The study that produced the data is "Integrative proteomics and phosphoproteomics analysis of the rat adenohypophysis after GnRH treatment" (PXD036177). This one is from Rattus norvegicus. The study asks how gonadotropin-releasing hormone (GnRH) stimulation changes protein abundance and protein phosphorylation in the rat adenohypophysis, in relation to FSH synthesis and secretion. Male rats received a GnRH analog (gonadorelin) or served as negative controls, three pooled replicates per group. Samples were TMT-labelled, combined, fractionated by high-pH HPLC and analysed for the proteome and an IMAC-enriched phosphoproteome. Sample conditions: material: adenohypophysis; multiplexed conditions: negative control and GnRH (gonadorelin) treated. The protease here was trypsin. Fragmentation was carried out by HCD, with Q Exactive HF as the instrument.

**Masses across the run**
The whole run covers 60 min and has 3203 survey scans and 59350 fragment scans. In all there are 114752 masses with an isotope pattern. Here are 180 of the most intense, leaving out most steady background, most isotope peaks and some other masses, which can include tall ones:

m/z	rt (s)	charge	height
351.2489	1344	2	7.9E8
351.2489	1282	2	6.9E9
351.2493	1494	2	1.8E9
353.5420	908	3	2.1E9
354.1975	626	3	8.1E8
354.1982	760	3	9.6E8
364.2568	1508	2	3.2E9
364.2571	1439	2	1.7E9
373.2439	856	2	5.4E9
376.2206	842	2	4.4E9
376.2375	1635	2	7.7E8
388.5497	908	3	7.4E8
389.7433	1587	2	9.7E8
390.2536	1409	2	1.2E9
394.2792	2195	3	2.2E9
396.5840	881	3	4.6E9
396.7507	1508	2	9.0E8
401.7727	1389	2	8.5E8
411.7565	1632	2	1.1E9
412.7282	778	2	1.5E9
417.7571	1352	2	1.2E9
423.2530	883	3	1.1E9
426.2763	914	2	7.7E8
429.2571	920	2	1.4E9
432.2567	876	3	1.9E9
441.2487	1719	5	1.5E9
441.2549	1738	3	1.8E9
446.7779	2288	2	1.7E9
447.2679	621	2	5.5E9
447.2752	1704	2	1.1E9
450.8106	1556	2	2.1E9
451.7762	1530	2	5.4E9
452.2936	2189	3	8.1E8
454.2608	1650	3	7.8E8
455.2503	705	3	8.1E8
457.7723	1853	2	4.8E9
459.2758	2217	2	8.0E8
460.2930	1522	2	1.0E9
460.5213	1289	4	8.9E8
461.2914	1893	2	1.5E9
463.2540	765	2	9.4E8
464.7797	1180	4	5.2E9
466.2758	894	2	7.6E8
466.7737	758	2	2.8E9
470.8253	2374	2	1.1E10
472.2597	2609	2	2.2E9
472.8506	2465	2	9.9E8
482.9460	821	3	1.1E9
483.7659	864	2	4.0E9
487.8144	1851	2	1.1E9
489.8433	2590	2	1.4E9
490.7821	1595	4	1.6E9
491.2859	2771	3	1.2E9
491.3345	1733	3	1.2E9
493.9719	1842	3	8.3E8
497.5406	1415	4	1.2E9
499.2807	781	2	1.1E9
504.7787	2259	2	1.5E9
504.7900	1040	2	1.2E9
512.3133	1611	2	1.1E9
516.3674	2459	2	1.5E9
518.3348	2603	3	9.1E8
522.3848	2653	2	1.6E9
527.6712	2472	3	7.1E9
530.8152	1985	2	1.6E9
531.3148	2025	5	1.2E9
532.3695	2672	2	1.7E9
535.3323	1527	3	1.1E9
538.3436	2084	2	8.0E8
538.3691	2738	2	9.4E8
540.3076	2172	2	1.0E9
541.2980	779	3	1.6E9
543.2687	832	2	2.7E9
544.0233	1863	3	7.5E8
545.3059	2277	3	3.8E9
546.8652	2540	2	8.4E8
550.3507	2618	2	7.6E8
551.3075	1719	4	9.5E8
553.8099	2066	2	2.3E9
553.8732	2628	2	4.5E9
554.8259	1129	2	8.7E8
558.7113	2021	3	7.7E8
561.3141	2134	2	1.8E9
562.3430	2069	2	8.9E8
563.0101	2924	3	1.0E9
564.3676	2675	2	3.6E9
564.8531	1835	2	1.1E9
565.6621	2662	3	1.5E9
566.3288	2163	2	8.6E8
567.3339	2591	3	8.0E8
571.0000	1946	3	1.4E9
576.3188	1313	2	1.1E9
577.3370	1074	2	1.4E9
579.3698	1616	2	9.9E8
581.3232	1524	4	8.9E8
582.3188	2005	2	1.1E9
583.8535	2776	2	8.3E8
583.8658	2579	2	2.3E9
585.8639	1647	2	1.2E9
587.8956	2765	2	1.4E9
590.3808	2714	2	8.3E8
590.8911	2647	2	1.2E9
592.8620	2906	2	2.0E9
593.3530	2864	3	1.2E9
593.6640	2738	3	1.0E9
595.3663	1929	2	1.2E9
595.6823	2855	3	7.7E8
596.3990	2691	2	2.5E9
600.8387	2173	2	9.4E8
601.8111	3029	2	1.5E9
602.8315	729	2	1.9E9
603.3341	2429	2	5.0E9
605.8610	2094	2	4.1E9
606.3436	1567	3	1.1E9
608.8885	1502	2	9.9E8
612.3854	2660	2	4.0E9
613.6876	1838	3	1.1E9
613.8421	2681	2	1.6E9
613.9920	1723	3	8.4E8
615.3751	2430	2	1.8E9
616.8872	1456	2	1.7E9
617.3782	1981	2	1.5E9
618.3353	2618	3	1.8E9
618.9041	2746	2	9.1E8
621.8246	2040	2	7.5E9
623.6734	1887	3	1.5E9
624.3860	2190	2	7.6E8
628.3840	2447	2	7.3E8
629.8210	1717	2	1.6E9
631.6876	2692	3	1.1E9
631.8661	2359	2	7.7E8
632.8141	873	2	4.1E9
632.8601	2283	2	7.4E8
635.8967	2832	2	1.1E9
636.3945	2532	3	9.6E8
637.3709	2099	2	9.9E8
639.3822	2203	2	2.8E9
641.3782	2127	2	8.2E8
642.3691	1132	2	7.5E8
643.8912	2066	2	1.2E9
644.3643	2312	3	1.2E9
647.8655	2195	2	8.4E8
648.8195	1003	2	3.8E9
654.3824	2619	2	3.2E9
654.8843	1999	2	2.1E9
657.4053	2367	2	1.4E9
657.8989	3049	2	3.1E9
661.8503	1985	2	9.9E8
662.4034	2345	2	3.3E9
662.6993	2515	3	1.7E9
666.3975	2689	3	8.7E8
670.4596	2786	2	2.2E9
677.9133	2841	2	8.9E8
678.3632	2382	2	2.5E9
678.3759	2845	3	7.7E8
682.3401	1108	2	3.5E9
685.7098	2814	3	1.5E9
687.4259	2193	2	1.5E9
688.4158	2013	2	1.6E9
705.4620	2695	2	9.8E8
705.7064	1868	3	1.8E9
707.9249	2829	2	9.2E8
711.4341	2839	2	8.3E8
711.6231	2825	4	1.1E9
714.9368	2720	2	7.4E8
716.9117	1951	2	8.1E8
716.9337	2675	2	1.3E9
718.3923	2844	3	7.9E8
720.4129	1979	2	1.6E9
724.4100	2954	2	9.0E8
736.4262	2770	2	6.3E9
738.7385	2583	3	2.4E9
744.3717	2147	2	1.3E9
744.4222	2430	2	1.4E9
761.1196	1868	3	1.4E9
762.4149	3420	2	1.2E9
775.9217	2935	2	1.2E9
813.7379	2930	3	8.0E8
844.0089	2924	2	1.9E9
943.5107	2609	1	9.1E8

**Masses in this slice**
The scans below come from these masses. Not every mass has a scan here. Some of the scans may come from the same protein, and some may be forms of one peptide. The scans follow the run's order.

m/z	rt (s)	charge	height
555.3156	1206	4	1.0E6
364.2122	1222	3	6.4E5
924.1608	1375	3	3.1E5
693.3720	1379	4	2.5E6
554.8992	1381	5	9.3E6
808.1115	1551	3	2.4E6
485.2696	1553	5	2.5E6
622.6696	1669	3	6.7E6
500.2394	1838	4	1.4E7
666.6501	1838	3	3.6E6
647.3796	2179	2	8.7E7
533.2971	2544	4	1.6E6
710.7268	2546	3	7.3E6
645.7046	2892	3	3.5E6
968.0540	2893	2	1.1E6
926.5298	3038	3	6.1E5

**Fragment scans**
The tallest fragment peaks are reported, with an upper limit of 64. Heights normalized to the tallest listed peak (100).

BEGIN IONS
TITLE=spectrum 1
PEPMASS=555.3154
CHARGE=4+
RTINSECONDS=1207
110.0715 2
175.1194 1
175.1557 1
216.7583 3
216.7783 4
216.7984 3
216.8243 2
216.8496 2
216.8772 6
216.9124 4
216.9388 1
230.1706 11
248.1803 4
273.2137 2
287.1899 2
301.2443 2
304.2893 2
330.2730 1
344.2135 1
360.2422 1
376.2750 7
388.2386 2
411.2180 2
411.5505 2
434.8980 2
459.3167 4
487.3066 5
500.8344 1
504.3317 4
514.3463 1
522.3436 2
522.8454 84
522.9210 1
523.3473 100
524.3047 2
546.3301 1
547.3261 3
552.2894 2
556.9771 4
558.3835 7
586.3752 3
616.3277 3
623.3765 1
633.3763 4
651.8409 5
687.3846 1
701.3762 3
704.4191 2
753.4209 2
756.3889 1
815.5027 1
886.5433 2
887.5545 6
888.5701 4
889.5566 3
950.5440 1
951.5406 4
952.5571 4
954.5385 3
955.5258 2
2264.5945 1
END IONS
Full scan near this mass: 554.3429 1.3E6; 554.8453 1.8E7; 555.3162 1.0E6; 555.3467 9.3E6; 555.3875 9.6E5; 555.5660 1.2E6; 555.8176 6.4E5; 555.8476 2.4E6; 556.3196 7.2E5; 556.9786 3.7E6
What each peak is:
mz,ion
376.2750,y1 +K[TMT6plex]
504.3317,y2 +Q
633.3763,y3 +E
704.4191,y4 +A
552.2894,b7^2
616.3277,b8^2 +Q
411.2180,b8^3
651.8409,b9^2 +A
434.8980,b9^3
701.3762,b10^2 +V
487.3066,y2-NH3
687.3846,y4-NH3
110.0715,immonium H
230.1706,whole tag
411.5505,b8^3 M+1
Candidates:
1) [TMT6plex]-QLQHTEHQAVLAEQK[TMT6plex] (confidence 90%)
Protein: ATP-binding cassette sub-family C member 5 (Abcc5, Q9QYM0)

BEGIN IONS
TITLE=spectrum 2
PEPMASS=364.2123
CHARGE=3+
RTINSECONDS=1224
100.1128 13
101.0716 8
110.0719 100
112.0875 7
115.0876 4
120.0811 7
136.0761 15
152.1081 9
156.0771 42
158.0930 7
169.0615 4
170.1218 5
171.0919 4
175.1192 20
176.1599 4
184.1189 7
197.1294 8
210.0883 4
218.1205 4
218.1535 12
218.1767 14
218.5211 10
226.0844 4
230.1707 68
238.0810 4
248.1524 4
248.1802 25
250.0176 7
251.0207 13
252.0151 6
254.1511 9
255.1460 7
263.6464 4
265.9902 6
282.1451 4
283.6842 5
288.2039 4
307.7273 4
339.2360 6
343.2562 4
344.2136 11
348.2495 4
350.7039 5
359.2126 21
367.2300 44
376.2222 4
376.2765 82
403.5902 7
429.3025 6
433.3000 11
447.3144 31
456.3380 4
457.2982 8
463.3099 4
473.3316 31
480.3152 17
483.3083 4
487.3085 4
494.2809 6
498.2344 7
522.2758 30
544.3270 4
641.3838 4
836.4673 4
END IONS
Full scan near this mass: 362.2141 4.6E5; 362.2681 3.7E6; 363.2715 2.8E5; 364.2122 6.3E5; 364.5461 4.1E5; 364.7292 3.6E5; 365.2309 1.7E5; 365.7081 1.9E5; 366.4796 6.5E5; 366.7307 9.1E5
What each peak is:
mz,ion
156.0771,y1 +H
255.1460,y2 +V
498.2344,y4 +QN[Deamidated]
367.2300,b1 +[TMT6plex]-H
184.1189,b1^2
480.3152,b2 +L
339.2360,a1
101.0716,immonium Q
110.0719,immonium H
230.1707,whole tag
Candidates:
1) [TMT6plex]-HLLQN[Deamidated]VH (confidence 70%)
2) [TMT6plex]-HLLQ[Deamidated]NVH (confidence 25%)
Localization is not certain.
Protein: ERO1-like protein alpha (Ero1a, Q8R4A1)

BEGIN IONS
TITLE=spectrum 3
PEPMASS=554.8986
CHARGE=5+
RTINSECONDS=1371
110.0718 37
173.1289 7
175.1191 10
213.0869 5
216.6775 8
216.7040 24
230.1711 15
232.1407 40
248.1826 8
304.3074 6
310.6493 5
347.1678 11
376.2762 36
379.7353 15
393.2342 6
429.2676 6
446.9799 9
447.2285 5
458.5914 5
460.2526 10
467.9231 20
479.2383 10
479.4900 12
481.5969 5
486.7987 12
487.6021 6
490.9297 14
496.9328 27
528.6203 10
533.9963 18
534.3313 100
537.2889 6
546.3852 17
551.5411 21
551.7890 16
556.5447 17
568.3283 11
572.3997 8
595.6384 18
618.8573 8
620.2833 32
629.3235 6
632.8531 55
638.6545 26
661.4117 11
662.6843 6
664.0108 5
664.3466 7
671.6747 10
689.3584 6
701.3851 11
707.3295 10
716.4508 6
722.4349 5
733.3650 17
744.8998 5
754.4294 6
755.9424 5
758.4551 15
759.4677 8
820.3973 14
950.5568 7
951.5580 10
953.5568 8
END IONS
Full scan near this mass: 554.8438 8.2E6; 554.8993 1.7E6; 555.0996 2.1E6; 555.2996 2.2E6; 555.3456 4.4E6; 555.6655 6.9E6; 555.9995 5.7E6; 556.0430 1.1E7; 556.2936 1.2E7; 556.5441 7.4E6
What each peak is:
mz,ion
376.2762,y1 +K[TMT6plex]
546.3852,y3 +GI
661.4117,y4 +D
758.4551,y5 +P
379.7353,y5^2
429.2676,y6^2 +V
595.6384,b11^3
638.6545,b12^3 +E
671.6747,b13^3 +V
110.0718,immonium H
230.1711,whole tag
Candidates:
1) [TMT6plex]-RDC[Carbamidomethyl]AVK[TMT6plex]PC[Carbamidomethyl]HSDEVPDGIK[TMT6plex] (confidence 90%)
Protein: ERO1-like protein alpha (Ero1a, Q8R4A1)

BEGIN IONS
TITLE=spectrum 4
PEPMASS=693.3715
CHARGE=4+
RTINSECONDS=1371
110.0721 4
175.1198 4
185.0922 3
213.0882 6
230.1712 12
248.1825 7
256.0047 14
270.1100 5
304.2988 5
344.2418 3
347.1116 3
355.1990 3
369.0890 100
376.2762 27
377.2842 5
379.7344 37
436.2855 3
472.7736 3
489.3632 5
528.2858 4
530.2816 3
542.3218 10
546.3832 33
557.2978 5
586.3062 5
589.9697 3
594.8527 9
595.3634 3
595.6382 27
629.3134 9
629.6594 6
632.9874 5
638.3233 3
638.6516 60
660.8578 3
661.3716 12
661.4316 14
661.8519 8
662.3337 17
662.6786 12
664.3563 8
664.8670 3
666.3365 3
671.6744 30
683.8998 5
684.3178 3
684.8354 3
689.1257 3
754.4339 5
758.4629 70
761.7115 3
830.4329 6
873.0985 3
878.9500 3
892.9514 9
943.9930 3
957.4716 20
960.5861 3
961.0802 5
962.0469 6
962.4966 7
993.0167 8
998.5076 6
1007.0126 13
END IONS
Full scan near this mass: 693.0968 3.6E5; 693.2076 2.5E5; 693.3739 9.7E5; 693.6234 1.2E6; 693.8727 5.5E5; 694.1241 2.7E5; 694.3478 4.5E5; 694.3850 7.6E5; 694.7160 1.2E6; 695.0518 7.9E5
Same neutral mass as scan 3, at another charge and at about the same time. Shared peaks include that scan's b11^3, b12^3, b13^3, y1, y3, y5 and y5^2.
What each peak is:
mz,ion
376.2762,y1 +K[TMT6plex]
489.3632,y2 +I
546.3832,y3 +G
758.4629,y5 +PD
379.7344,y5^2
594.8527,b6^2
528.2858,b9^3 +PC[Carbamidomethyl]H
557.2978,b10^3 +S
892.9514,b11^2 +D
595.6382,b11^3
957.4716,b12^2 +E
638.6516,b12^3
1007.0126,b13^2 +V
671.6744,b13^3
586.3062,y9-NH3^2
998.5076,b13-NH3^2
185.0922,int. PD-CO
213.0882,int. PD
270.1100,int. PDG
110.0721,immonium H
230.1712,whole tag
Candidates:
1) [TMT6plex]-RDC[Carbamidomethyl]AVK[TMT6plex]PC[Carbamidomethyl]HSDEVPDGIK[TMT6plex] (confidence 99%)
Protein: ERO1-like protein alpha (Ero1a, Q8R4A1)

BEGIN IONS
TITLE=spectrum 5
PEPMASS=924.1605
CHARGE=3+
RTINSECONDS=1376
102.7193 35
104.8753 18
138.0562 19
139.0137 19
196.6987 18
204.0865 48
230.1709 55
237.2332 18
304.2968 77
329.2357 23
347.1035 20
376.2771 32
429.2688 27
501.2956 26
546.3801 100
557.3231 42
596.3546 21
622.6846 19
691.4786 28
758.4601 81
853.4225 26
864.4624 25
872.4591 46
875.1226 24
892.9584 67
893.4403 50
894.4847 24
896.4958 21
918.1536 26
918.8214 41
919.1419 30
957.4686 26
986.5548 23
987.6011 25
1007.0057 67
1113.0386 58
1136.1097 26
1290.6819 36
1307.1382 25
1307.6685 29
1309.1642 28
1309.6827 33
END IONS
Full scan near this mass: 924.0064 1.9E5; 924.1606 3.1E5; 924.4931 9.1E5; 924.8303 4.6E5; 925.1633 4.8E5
Same neutral mass as scan 4, in a different charge state and at about the same time. The peaks in common include that scan's b11^2, b12^2, b13^2, y1, y3 and y5.
What each peak is:
mz,ion
376.2771,y1 +K[TMT6plex]
546.3801,y3 +GI
758.4601,y5 +PD
429.2688,y6^2 +V
986.5548,y7 +E
501.2956,b2 +[TMT6plex]-RD
892.9584,b11^2
957.4686,b12^2 +E
1007.0057,b13^2 +V
1113.0386,b15^2 +PD
1307.6685,y10-H2O
918.1536,p-H2O^3
347.1035,int. DC[Carbamidomethyl]A
230.1709,whole tag
Candidates:
1) [TMT6plex]-RDC[Carbamidomethyl]AVK[TMT6plex]PC[Carbamidomethyl]HSDEVPDGIK[TMT6plex] (confidence 90%)
Protein: ERO1-like protein alpha (Ero1a, Q8R4A1)

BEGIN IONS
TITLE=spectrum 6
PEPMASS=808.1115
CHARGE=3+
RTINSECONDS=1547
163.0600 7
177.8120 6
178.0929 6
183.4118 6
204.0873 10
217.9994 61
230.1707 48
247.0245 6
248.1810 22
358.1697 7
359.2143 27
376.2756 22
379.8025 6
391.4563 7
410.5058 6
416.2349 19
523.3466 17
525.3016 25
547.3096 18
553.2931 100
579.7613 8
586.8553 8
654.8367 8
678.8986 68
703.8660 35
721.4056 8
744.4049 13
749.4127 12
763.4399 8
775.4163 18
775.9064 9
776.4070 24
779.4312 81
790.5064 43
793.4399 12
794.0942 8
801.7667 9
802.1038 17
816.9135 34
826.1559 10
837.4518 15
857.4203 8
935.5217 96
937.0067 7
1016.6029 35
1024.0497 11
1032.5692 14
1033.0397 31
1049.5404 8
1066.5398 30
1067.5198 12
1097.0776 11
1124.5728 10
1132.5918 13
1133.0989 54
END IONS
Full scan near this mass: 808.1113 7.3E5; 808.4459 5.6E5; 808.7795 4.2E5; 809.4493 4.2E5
What each peak is:
mz,ion
376.2756,y1 +K[TMT6plex]
523.3466,y2 +F
790.5064,y5 +PAV
1016.6029,y7 +PE
586.8553,y8^2 +R
678.8986,y10^2 +PS
837.4518,y13^2 +TSE
935.5217,y15^2 +PV
1032.5692,y17^2 +GH
359.2143,b1 +[TMT6plex]-E
416.2349,b2 +G
553.2931,b3 +H
749.4127,b5 +PV
1066.5398,b8 +TSE
703.8660,b11^2 +PSR
816.9135,b13^2 +PE
1024.0497,y17-NH3^2
525.3016,a3
802.1038,p-H2O^3
230.1707,whole tag
Candidates:
1) [TMT6plex]-EGHPVTSEPSRPEPAVFK[TMT6plex] (confidence 99%)
Protein: Thiosulfate sulfurtransferase (Tst, P24329)

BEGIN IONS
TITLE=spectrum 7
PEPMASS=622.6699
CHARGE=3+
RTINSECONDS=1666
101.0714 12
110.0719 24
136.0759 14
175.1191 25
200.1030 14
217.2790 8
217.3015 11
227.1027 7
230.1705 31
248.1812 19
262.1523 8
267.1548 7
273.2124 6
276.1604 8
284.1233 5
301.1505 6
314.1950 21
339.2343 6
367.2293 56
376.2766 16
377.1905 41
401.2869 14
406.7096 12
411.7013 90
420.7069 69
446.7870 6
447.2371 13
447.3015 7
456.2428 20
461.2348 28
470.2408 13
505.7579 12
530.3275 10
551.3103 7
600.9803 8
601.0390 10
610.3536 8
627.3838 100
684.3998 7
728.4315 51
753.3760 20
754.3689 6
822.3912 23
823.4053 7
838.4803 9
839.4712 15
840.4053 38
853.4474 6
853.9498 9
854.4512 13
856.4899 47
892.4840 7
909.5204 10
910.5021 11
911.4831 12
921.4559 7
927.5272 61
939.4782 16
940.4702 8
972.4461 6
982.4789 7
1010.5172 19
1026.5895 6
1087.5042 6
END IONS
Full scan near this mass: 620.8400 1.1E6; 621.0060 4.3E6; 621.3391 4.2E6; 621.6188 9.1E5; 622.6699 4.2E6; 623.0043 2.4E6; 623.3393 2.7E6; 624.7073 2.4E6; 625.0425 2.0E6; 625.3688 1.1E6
What each peak is:
mz,ion
175.1191,y1 +R
401.2869,y3 +LL
530.3275,y4 +E
627.3838,y5 +P
314.1950,y5^2
728.4315,y6 +T
856.4899,y7 +Q
927.5272,y8 +A
1026.5895,y9 +V
367.2293,b1 +[TMT6plex]-H
551.3103,b3 +PS
276.1604,b3^2
753.3760,b5 +SD
377.1905,b5^2
840.4053,b6 +S
420.7069,b6^2
939.4782,b7 +V
470.2408,b7^2
1010.5172,b8 +A
505.7579,b8^2
610.3536,y5-NH3
838.4803,y7-H2O
909.5204,y8-H2O
910.5021,y8-NH3
267.1548,b3-H2O^2
822.3912,b6-H2O
411.7013,b6-H2O^2
921.4559,b7-H2O
461.2348,b7-H2O^2
339.2343,a1
911.4831,a7
200.1030,int. AQ
227.1027,int. PE
301.1505,int. AQT
101.0714,immonium Q
110.0719,immonium H
230.1705,whole tag
Candidates:
1) [TMT6plex]-HPSSDSVAQTPELLR (confidence 99%)
Protein: MAP kinase-activating death domain protein (Madd, O08873)

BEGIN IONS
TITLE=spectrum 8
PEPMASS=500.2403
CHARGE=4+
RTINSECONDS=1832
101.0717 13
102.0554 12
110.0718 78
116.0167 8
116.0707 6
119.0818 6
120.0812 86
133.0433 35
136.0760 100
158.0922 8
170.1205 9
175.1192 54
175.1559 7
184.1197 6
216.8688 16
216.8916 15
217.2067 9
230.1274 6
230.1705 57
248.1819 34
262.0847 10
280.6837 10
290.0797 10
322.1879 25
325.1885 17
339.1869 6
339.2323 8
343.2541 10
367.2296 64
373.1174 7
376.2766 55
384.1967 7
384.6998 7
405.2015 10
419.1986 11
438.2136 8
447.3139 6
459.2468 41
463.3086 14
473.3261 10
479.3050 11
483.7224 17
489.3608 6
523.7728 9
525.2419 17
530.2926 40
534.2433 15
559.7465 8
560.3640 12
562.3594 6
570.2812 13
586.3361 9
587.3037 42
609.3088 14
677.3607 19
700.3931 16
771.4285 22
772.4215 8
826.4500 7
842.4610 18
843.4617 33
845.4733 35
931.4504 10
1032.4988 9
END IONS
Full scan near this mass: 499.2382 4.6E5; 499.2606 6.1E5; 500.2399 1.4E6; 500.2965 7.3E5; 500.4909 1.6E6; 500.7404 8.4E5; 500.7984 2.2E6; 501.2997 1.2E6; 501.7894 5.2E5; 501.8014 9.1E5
What each peak is:
mz,ion
175.1192,y1 +R
322.1879,y2 +F
459.2468,y3 +H
230.1274,y3^2
587.3037,y4 +Q
700.3931,y5 +L
771.4285,y6 +A
931.4504,y7 +C[Carbamidomethyl]
1032.4988,y8 +T
367.2296,b1 +[TMT6plex]-H
184.1197,b1^2
530.2926,b2 +Y
677.3607,b3 +F
339.1869,b3^2
419.1986,b4^2 +C[Carbamidomethyl]
483.7224,b5^2 +E
534.2433,b6^2 +T
158.0922,y1-NH3
570.2812,y4-NH3
525.2419,b6-H2O^2
339.2323,a1
262.0847,int. TC[Carbamidomethyl]
290.0797,int. C[Carbamidomethyl]E
101.0717,immonium Q
102.0554,immonium E
110.0718,immonium H
120.0812,immonium F
133.0433,immonium C(cam)
136.0760,immonium Y
230.1705,whole tag
Candidates:
1) [TMT6plex]-HYFC[Carbamidomethyl]ETC[Carbamidomethyl]ALQHFR (confidence 99%)
Protein: Zinc finger protein 183 (Rnf113a2, A0A8I5ZN54)

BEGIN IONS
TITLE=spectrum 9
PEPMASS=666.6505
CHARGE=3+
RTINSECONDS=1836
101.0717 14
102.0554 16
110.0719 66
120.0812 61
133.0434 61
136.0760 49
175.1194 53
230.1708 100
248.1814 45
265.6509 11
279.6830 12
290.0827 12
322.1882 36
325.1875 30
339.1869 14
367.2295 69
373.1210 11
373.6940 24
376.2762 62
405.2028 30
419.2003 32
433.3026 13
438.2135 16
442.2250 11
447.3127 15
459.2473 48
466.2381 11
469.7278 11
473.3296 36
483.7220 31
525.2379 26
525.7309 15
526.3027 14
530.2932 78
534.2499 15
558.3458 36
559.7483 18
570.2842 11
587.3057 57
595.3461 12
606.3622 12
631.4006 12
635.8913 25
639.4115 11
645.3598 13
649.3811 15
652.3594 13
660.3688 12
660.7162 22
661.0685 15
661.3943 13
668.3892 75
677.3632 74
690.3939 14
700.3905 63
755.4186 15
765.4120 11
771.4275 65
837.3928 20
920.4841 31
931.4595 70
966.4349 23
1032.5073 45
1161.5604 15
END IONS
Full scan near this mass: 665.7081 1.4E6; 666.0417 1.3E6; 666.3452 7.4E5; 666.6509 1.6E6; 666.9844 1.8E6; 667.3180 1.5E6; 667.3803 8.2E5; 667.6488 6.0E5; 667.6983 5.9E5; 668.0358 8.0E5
The same neutral mass as scan 8, at another charge and at about the same time. Shared peaks include that scan's y1, y2, y3, y4, y5, y6, y7 and y8.
What each peak is:
mz,ion
175.1194,y1 +R
322.1882,y2 +F
459.2473,y3 +H
587.3057,y4 +Q
700.3905,y5 +L
771.4275,y6 +A
931.4595,y7 +C[Carbamidomethyl]
466.2381,y7^2
1032.5073,y8 +T
1161.5604,y9 +E
367.2295,b1 +[TMT6plex]-H
530.2932,b2 +Y
265.6509,b2^2
677.3632,b3 +F
339.1869,b3^2
837.3928,b4 +C[Carbamidomethyl]
419.2003,b4^2
966.4349,b5 +E
483.7220,b5^2
534.2499,b6^2 +T
442.2250,y3-NH3
570.2842,y4-NH3
525.2379,b6-H2O^2
290.0827,int. C[Carbamidomethyl]E
101.0717,immonium Q
102.0554,immonium E
110.0719,immonium H
120.0812,immonium F
133.0434,immonium C(cam)
136.0760,immonium Y
230.1708,whole tag
Candidates:
1) [TMT6plex]-HYFC[Carbamidomethyl]ETC[Carbamidomethyl]ALQHFR (confidence 99%)
Protein: Zinc finger protein 183 (Rnf113a2, A0A8I5ZN54)

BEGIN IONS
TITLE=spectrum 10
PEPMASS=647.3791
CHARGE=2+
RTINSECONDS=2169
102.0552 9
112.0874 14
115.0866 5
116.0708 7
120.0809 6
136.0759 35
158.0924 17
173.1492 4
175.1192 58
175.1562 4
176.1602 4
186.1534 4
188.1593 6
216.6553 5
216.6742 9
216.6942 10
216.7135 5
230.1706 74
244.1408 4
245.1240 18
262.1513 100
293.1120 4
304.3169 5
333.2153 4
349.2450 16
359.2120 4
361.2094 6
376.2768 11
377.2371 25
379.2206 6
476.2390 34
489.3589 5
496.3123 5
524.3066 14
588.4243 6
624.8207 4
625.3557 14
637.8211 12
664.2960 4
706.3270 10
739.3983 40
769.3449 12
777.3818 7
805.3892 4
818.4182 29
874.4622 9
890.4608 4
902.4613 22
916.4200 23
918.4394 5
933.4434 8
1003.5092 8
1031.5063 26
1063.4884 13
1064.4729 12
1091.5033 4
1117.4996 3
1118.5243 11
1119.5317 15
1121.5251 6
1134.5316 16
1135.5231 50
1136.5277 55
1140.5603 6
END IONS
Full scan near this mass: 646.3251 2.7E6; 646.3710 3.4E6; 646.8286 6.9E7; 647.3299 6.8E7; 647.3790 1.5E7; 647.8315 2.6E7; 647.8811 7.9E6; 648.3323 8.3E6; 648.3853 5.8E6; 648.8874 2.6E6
What each peak is:
mz,ion
376.2768,y1 +K[TMT6plex]
489.3589,y2 +L
588.4243,y3 +V
359.2120,b1 +[TMT6plex]-E
706.3270,b4 +DTM
805.3892,b5 +V
102.0552,immonium E
230.1706,whole tag
Candidates:
1) [TMT6plex]-EDTMVLK[TMT6plex] (confidence 30%)
2) [TMT6plex]-EMTDVLK[TMT6plex] (confidence 30%)
Another sequence also explains some of the peaks.
Looks chimeric with: [TMT6plex]-FFTNYESR (2+, m/z 646.83): y1 175.1192, y2 262.1513, b2 524.3066, b3 625.3557, b4 739.3983, y6 769.3449, b5 902.4613, y7 916.4200, b6 1031.5063

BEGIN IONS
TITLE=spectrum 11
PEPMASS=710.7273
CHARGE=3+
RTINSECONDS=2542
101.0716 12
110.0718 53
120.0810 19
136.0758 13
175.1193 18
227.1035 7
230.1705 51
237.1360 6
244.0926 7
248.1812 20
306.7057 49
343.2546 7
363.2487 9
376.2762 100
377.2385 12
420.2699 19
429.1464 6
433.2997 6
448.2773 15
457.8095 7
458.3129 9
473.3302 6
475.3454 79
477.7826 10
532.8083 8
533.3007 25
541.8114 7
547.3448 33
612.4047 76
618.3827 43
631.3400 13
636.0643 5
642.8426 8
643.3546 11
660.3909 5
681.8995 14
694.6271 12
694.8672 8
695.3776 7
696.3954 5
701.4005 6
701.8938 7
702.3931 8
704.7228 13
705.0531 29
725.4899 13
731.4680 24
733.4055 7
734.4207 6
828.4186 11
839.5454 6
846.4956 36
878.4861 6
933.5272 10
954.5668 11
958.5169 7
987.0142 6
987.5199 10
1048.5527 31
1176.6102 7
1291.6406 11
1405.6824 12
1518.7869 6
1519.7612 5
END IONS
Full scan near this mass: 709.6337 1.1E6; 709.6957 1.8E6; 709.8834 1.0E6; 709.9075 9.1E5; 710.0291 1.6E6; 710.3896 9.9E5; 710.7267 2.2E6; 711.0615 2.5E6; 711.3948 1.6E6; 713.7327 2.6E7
What each peak is:
mz,ion
376.2762,y1 +K[TMT6plex]
475.3454,y2 +V
612.4047,y3 +H
306.7057,y3^2
725.4899,y4 +I
363.2487,y4^2
420.2699,y5^2 +N
954.5668,y6 +N[Deamidated]
477.7826,y6^2
541.8114,y7^2 +Q
642.8426,y9^2 +SD
377.2385,b1 +[TMT6plex]-F
448.2773,b2 +A
547.3448,b3 +V
618.3827,b4 +A
731.4680,b5 +L
846.4956,b6 +D
933.5272,b7 +S
1048.5527,b8 +D
1176.6102,b9 +Q
1291.6406,b10 +N[Deamidated]
1405.6824,b11 +N
828.4186,b13^2 +IH
533.3007,y7-NH3^2
704.7228,p-H2O^3
705.0531,p-NH3^3
237.1360,int. HV
244.0926,int. DQ
101.0716,immonium Q
110.0718,immonium H
120.0810,immonium F
230.1705,whole tag
Candidates:
1) [TMT6plex]-FAVALDSDQN[Deamidated]NIHVK[TMT6plex] (confidence 98%)
Protein: Transcription elongation factor SPT5 (Supt5h, A0A8I5ZR84)

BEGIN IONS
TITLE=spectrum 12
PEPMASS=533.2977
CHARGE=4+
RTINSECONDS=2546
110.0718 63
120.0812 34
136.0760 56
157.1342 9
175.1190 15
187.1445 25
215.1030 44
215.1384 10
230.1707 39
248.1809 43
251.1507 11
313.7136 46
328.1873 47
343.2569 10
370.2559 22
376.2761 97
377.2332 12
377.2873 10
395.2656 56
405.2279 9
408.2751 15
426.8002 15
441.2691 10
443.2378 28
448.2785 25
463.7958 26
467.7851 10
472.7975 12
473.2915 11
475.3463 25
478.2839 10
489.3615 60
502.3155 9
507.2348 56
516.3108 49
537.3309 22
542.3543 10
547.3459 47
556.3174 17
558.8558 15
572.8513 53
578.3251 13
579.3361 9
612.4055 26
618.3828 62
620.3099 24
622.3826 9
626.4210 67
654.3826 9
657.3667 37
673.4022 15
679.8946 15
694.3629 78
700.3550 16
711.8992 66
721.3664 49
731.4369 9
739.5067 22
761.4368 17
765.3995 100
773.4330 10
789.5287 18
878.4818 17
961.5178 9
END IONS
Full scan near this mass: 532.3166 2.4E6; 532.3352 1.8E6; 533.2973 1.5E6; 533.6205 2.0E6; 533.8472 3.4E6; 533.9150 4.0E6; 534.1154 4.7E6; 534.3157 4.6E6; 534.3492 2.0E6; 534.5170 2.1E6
What each peak is:
mz,ion
376.2761,y1 +K[TMT6plex]
475.3463,y2 +V
612.4055,y3 +H
700.3550,y10^2
448.2785,b2 +[TMT6plex]-FA
547.3459,b3 +V
618.3828,b4 +A
110.0718,immonium H
120.0812,immonium F
230.1707,whole tag
Candidates:
1) [TMT6plex]-FAVALDSDQN[Deamidated]NIHVK[TMT6plex] (confidence 45%)
2) [TMT6plex]-FAVALDSDQNN[Deamidated]IHVK[TMT6plex] (confidence 40%)
3) [TMT6plex]-FAVALDSDQ[Deamidated]NNIHVK[TMT6plex] (confidence 10%)
Localization is not certain.
Protein: Transcription elongation factor SPT5 (Supt5h, A0A8I5ZR84)

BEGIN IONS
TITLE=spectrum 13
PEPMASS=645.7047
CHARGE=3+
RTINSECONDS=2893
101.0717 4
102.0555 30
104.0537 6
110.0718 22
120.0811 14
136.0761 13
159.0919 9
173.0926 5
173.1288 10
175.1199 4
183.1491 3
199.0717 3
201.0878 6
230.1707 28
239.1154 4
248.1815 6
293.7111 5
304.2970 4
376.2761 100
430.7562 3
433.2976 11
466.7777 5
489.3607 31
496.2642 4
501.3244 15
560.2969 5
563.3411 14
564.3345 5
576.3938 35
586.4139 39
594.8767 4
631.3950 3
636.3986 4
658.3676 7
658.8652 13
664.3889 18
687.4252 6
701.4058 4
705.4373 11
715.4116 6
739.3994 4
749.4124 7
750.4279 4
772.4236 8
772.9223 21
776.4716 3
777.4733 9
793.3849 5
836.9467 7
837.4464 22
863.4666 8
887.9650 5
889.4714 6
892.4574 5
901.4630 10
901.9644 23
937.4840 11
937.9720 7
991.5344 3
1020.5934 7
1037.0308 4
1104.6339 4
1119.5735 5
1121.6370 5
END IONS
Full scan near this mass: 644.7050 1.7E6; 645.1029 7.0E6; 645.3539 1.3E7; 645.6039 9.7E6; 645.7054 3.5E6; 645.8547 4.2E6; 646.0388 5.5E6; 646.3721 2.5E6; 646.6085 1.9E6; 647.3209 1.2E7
What each peak is:
mz,ion
376.2761,y1 +K[TMT6plex]
489.3607,y2 +I
586.4139,y3 +P
293.7111,y3^2
563.3411,b3 +[TMT6plex]-LGY
749.4124,b4 +W
863.4666,b5 +N
1119.5735,b7 +QQ
101.0717,immonium Q
104.0537,immonium M
136.0761,immonium Y
159.0919,immonium W
230.1707,whole tag
Candidates:
1) [TMT6plex]-LGYWNQQMVPIK[TMT6plex] (confidence 99%)
Protein: Transcription elongation factor SPT5 (Supt5h, A0A8I5ZR84)

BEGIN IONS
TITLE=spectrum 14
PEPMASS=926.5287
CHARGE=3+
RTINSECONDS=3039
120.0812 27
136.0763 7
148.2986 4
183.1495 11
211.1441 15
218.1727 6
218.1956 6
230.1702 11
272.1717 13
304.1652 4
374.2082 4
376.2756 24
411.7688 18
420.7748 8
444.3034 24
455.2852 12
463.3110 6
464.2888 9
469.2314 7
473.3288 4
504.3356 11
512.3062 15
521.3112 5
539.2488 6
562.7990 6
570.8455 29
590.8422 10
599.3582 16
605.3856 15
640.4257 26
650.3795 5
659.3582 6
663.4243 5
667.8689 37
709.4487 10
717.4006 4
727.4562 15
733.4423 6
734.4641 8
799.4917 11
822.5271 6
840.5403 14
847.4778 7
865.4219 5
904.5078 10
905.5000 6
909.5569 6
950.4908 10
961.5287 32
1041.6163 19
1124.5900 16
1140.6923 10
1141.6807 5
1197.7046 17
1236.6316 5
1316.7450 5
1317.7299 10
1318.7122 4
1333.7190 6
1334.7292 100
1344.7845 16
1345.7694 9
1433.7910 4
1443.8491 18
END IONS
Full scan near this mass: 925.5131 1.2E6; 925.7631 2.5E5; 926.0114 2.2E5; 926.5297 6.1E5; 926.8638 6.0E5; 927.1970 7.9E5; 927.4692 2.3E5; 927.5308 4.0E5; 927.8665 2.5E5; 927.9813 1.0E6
What each peak is:
mz,ion
376.2756,y1 +K[TMT6plex]
504.3356,y2 +Q
605.3856,y3 +T
733.4423,y4 +Q
847.4778,y5 +N
904.5078,y6 +G
961.5287,y7 +G
1124.5900,y8 +Y
562.7990,y8^2
1334.7292,y10 +PL
667.8689,y10^2
1433.7910,y11 +V
717.4006,y11^2
444.3034,b2 +[TMT6plex]-TI
640.4257,b4 +PV
727.4562,b5 +S
840.5403,b6 +L
1041.6163,b8 +SN
1140.6923,b9 +V
1197.7046,b10 +G
1344.7845,b11 +F
1443.8491,b12 +V
659.3582,y10-NH3^2
709.4487,b5-H2O
822.5271,b6-H2O
909.5569,b7-H2O
183.1495,int. IP-CO
211.1441,int. IP
304.1652,int. VGF
374.2082,int. PLY
120.0812,immonium F
136.0763,immonium Y
230.1702,whole tag
Candidates:
1) [TMT6plex]-TIPVSLSNVGFVPLYGGNQTQK[TMT6plex] (confidence 99%)
Protein: Family with sequence similarity 169, member A (Fam169a, A0A8I6G2A6)

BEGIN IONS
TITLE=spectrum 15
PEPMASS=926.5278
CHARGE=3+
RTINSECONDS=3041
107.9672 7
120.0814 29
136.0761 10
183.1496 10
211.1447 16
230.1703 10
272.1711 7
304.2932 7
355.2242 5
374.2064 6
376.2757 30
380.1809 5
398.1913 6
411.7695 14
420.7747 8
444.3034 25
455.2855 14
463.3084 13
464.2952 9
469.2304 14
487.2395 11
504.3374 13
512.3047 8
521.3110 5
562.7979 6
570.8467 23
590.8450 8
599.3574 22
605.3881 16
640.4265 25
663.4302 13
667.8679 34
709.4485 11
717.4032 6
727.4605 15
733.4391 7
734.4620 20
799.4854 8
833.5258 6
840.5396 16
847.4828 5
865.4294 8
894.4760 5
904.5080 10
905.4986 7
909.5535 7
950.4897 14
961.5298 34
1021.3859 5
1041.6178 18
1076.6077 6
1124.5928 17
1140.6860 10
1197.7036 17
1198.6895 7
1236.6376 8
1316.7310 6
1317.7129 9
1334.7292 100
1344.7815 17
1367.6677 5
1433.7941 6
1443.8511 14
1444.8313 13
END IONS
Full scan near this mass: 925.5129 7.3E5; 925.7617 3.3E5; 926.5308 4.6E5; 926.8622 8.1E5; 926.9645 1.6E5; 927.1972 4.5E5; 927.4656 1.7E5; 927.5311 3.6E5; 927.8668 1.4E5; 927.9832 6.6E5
The same precursor as scan 14 and at about the same time. The peaks in common include that scan's y6, y7, y8, y8^2, y10, y10^2, y11 and y11^2.
What each peak is:
mz,ion
376.2757,y1 +K[TMT6plex]
504.3374,y2 +Q
605.3881,y3 +T
733.4391,y4 +Q
847.4828,y5 +N
904.5080,y6 +G
961.5298,y7 +G
1124.5928,y8 +Y
562.7979,y8^2
1334.7292,y10 +PL
667.8679,y10^2
1433.7941,y11 +V
717.4032,y11^2
444.3034,b2 +[TMT6plex]-TI
640.4265,b4 +PV
727.4605,b5 +S
840.5396,b6 +L
1041.6178,b8 +SN
1140.6860,b9 +V
1197.7036,b10 +G
1344.7815,b11 +F
1443.8511,b12 +V
1316.7310,y10-H2O
1317.7129,y10-NH3
709.4485,b5-H2O
909.5535,b7-H2O
183.1496,int. IP-CO
211.1447,int. IP
374.2064,int. PLY
120.0814,immonium F
136.0761,immonium Y
230.1703,whole tag
Candidates:
1) [TMT6plex]-TIPVSLSNVGFVPLYGGNQTQK[TMT6plex] (confidence 99%)
Protein: Family with sequence similarity 169, member A (Fam169a, A0A8I6G2A6)

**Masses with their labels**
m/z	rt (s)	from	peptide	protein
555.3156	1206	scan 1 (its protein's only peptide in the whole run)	[TMT6plex]-QLQHTEHQAVLAEQK[TMT6plex]	Abcc5 (rests on one peptide)
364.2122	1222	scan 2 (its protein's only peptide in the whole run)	[TMT6plex]-HLLQN[Deamidated]VH (site uncertain)	Ero1a (rests on one peptide)
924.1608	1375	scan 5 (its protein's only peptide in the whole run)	[TMT6plex]-RDC[Carbamidomethyl]AVK[TMT6plex]PC[Carbamidomethyl]HSDEVPDGIK[TMT6plex]	Ero1a (rests on one peptide)
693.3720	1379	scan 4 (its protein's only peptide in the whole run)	[TMT6plex]-RDC[Carbamidomethyl]AVK[TMT6plex]PC[Carbamidomethyl]HSDEVPDGIK[TMT6plex]	Ero1a (rests on one peptide)
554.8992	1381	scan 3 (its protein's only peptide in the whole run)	[TMT6plex]-RDC[Carbamidomethyl]AVK[TMT6plex]PC[Carbamidomethyl]HSDEVPDGIK[TMT6plex]	Ero1a (rests on one peptide)
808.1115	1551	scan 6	[TMT6plex]-EGHPVTSEPSRPEPAVFK[TMT6plex]	Tst
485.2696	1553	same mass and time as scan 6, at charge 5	[TMT6plex]-EGHPVTSEPSRPEPAVFK[TMT6plex]	Tst
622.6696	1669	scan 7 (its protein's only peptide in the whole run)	[TMT6plex]-HPSSDSVAQTPELLR	Madd (rests on one peptide)
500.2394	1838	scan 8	[TMT6plex]-HYFC[Carbamidomethyl]ETC[Carbamidomethyl]ALQHFR	Rnf113a2
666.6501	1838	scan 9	[TMT6plex]-HYFC[Carbamidomethyl]ETC[Carbamidomethyl]ALQHFR	Rnf113a2
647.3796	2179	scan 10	[TMT6plex]-EDTMVLK[TMT6plex] (only a guess)	-
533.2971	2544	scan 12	[TMT6plex]-FAVALDSDQN[Deamidated]NIHVK[TMT6plex] (site uncertain)	Supt5h
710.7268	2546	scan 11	[TMT6plex]-FAVALDSDQN[Deamidated]NIHVK[TMT6plex]	Supt5h
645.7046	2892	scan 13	[TMT6plex]-LGYWNQQMVPIK[TMT6plex]	Supt5h
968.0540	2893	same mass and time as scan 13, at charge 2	[TMT6plex]-LGYWNQQMVPIK[TMT6plex]	Supt5h
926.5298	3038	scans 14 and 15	[TMT6plex]-TIPVSLSNVGFVPLYGGNQTQK[TMT6plex]	Fam169a

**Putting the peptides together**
- Scans 2, 3, 4 and 5: 2 peptides of ERO1-like protein alpha (Ero1a, Q8R4A1). These scans cover residues 97-114 and 458-464 of its 464 residues.
- Scans 11, 12 and 13: 2 peptides of Transcription elongation factor SPT5 (Supt5h, A0A8I5ZR84). These scans cover residues 246-257 and 582-596 of its 1163 residues.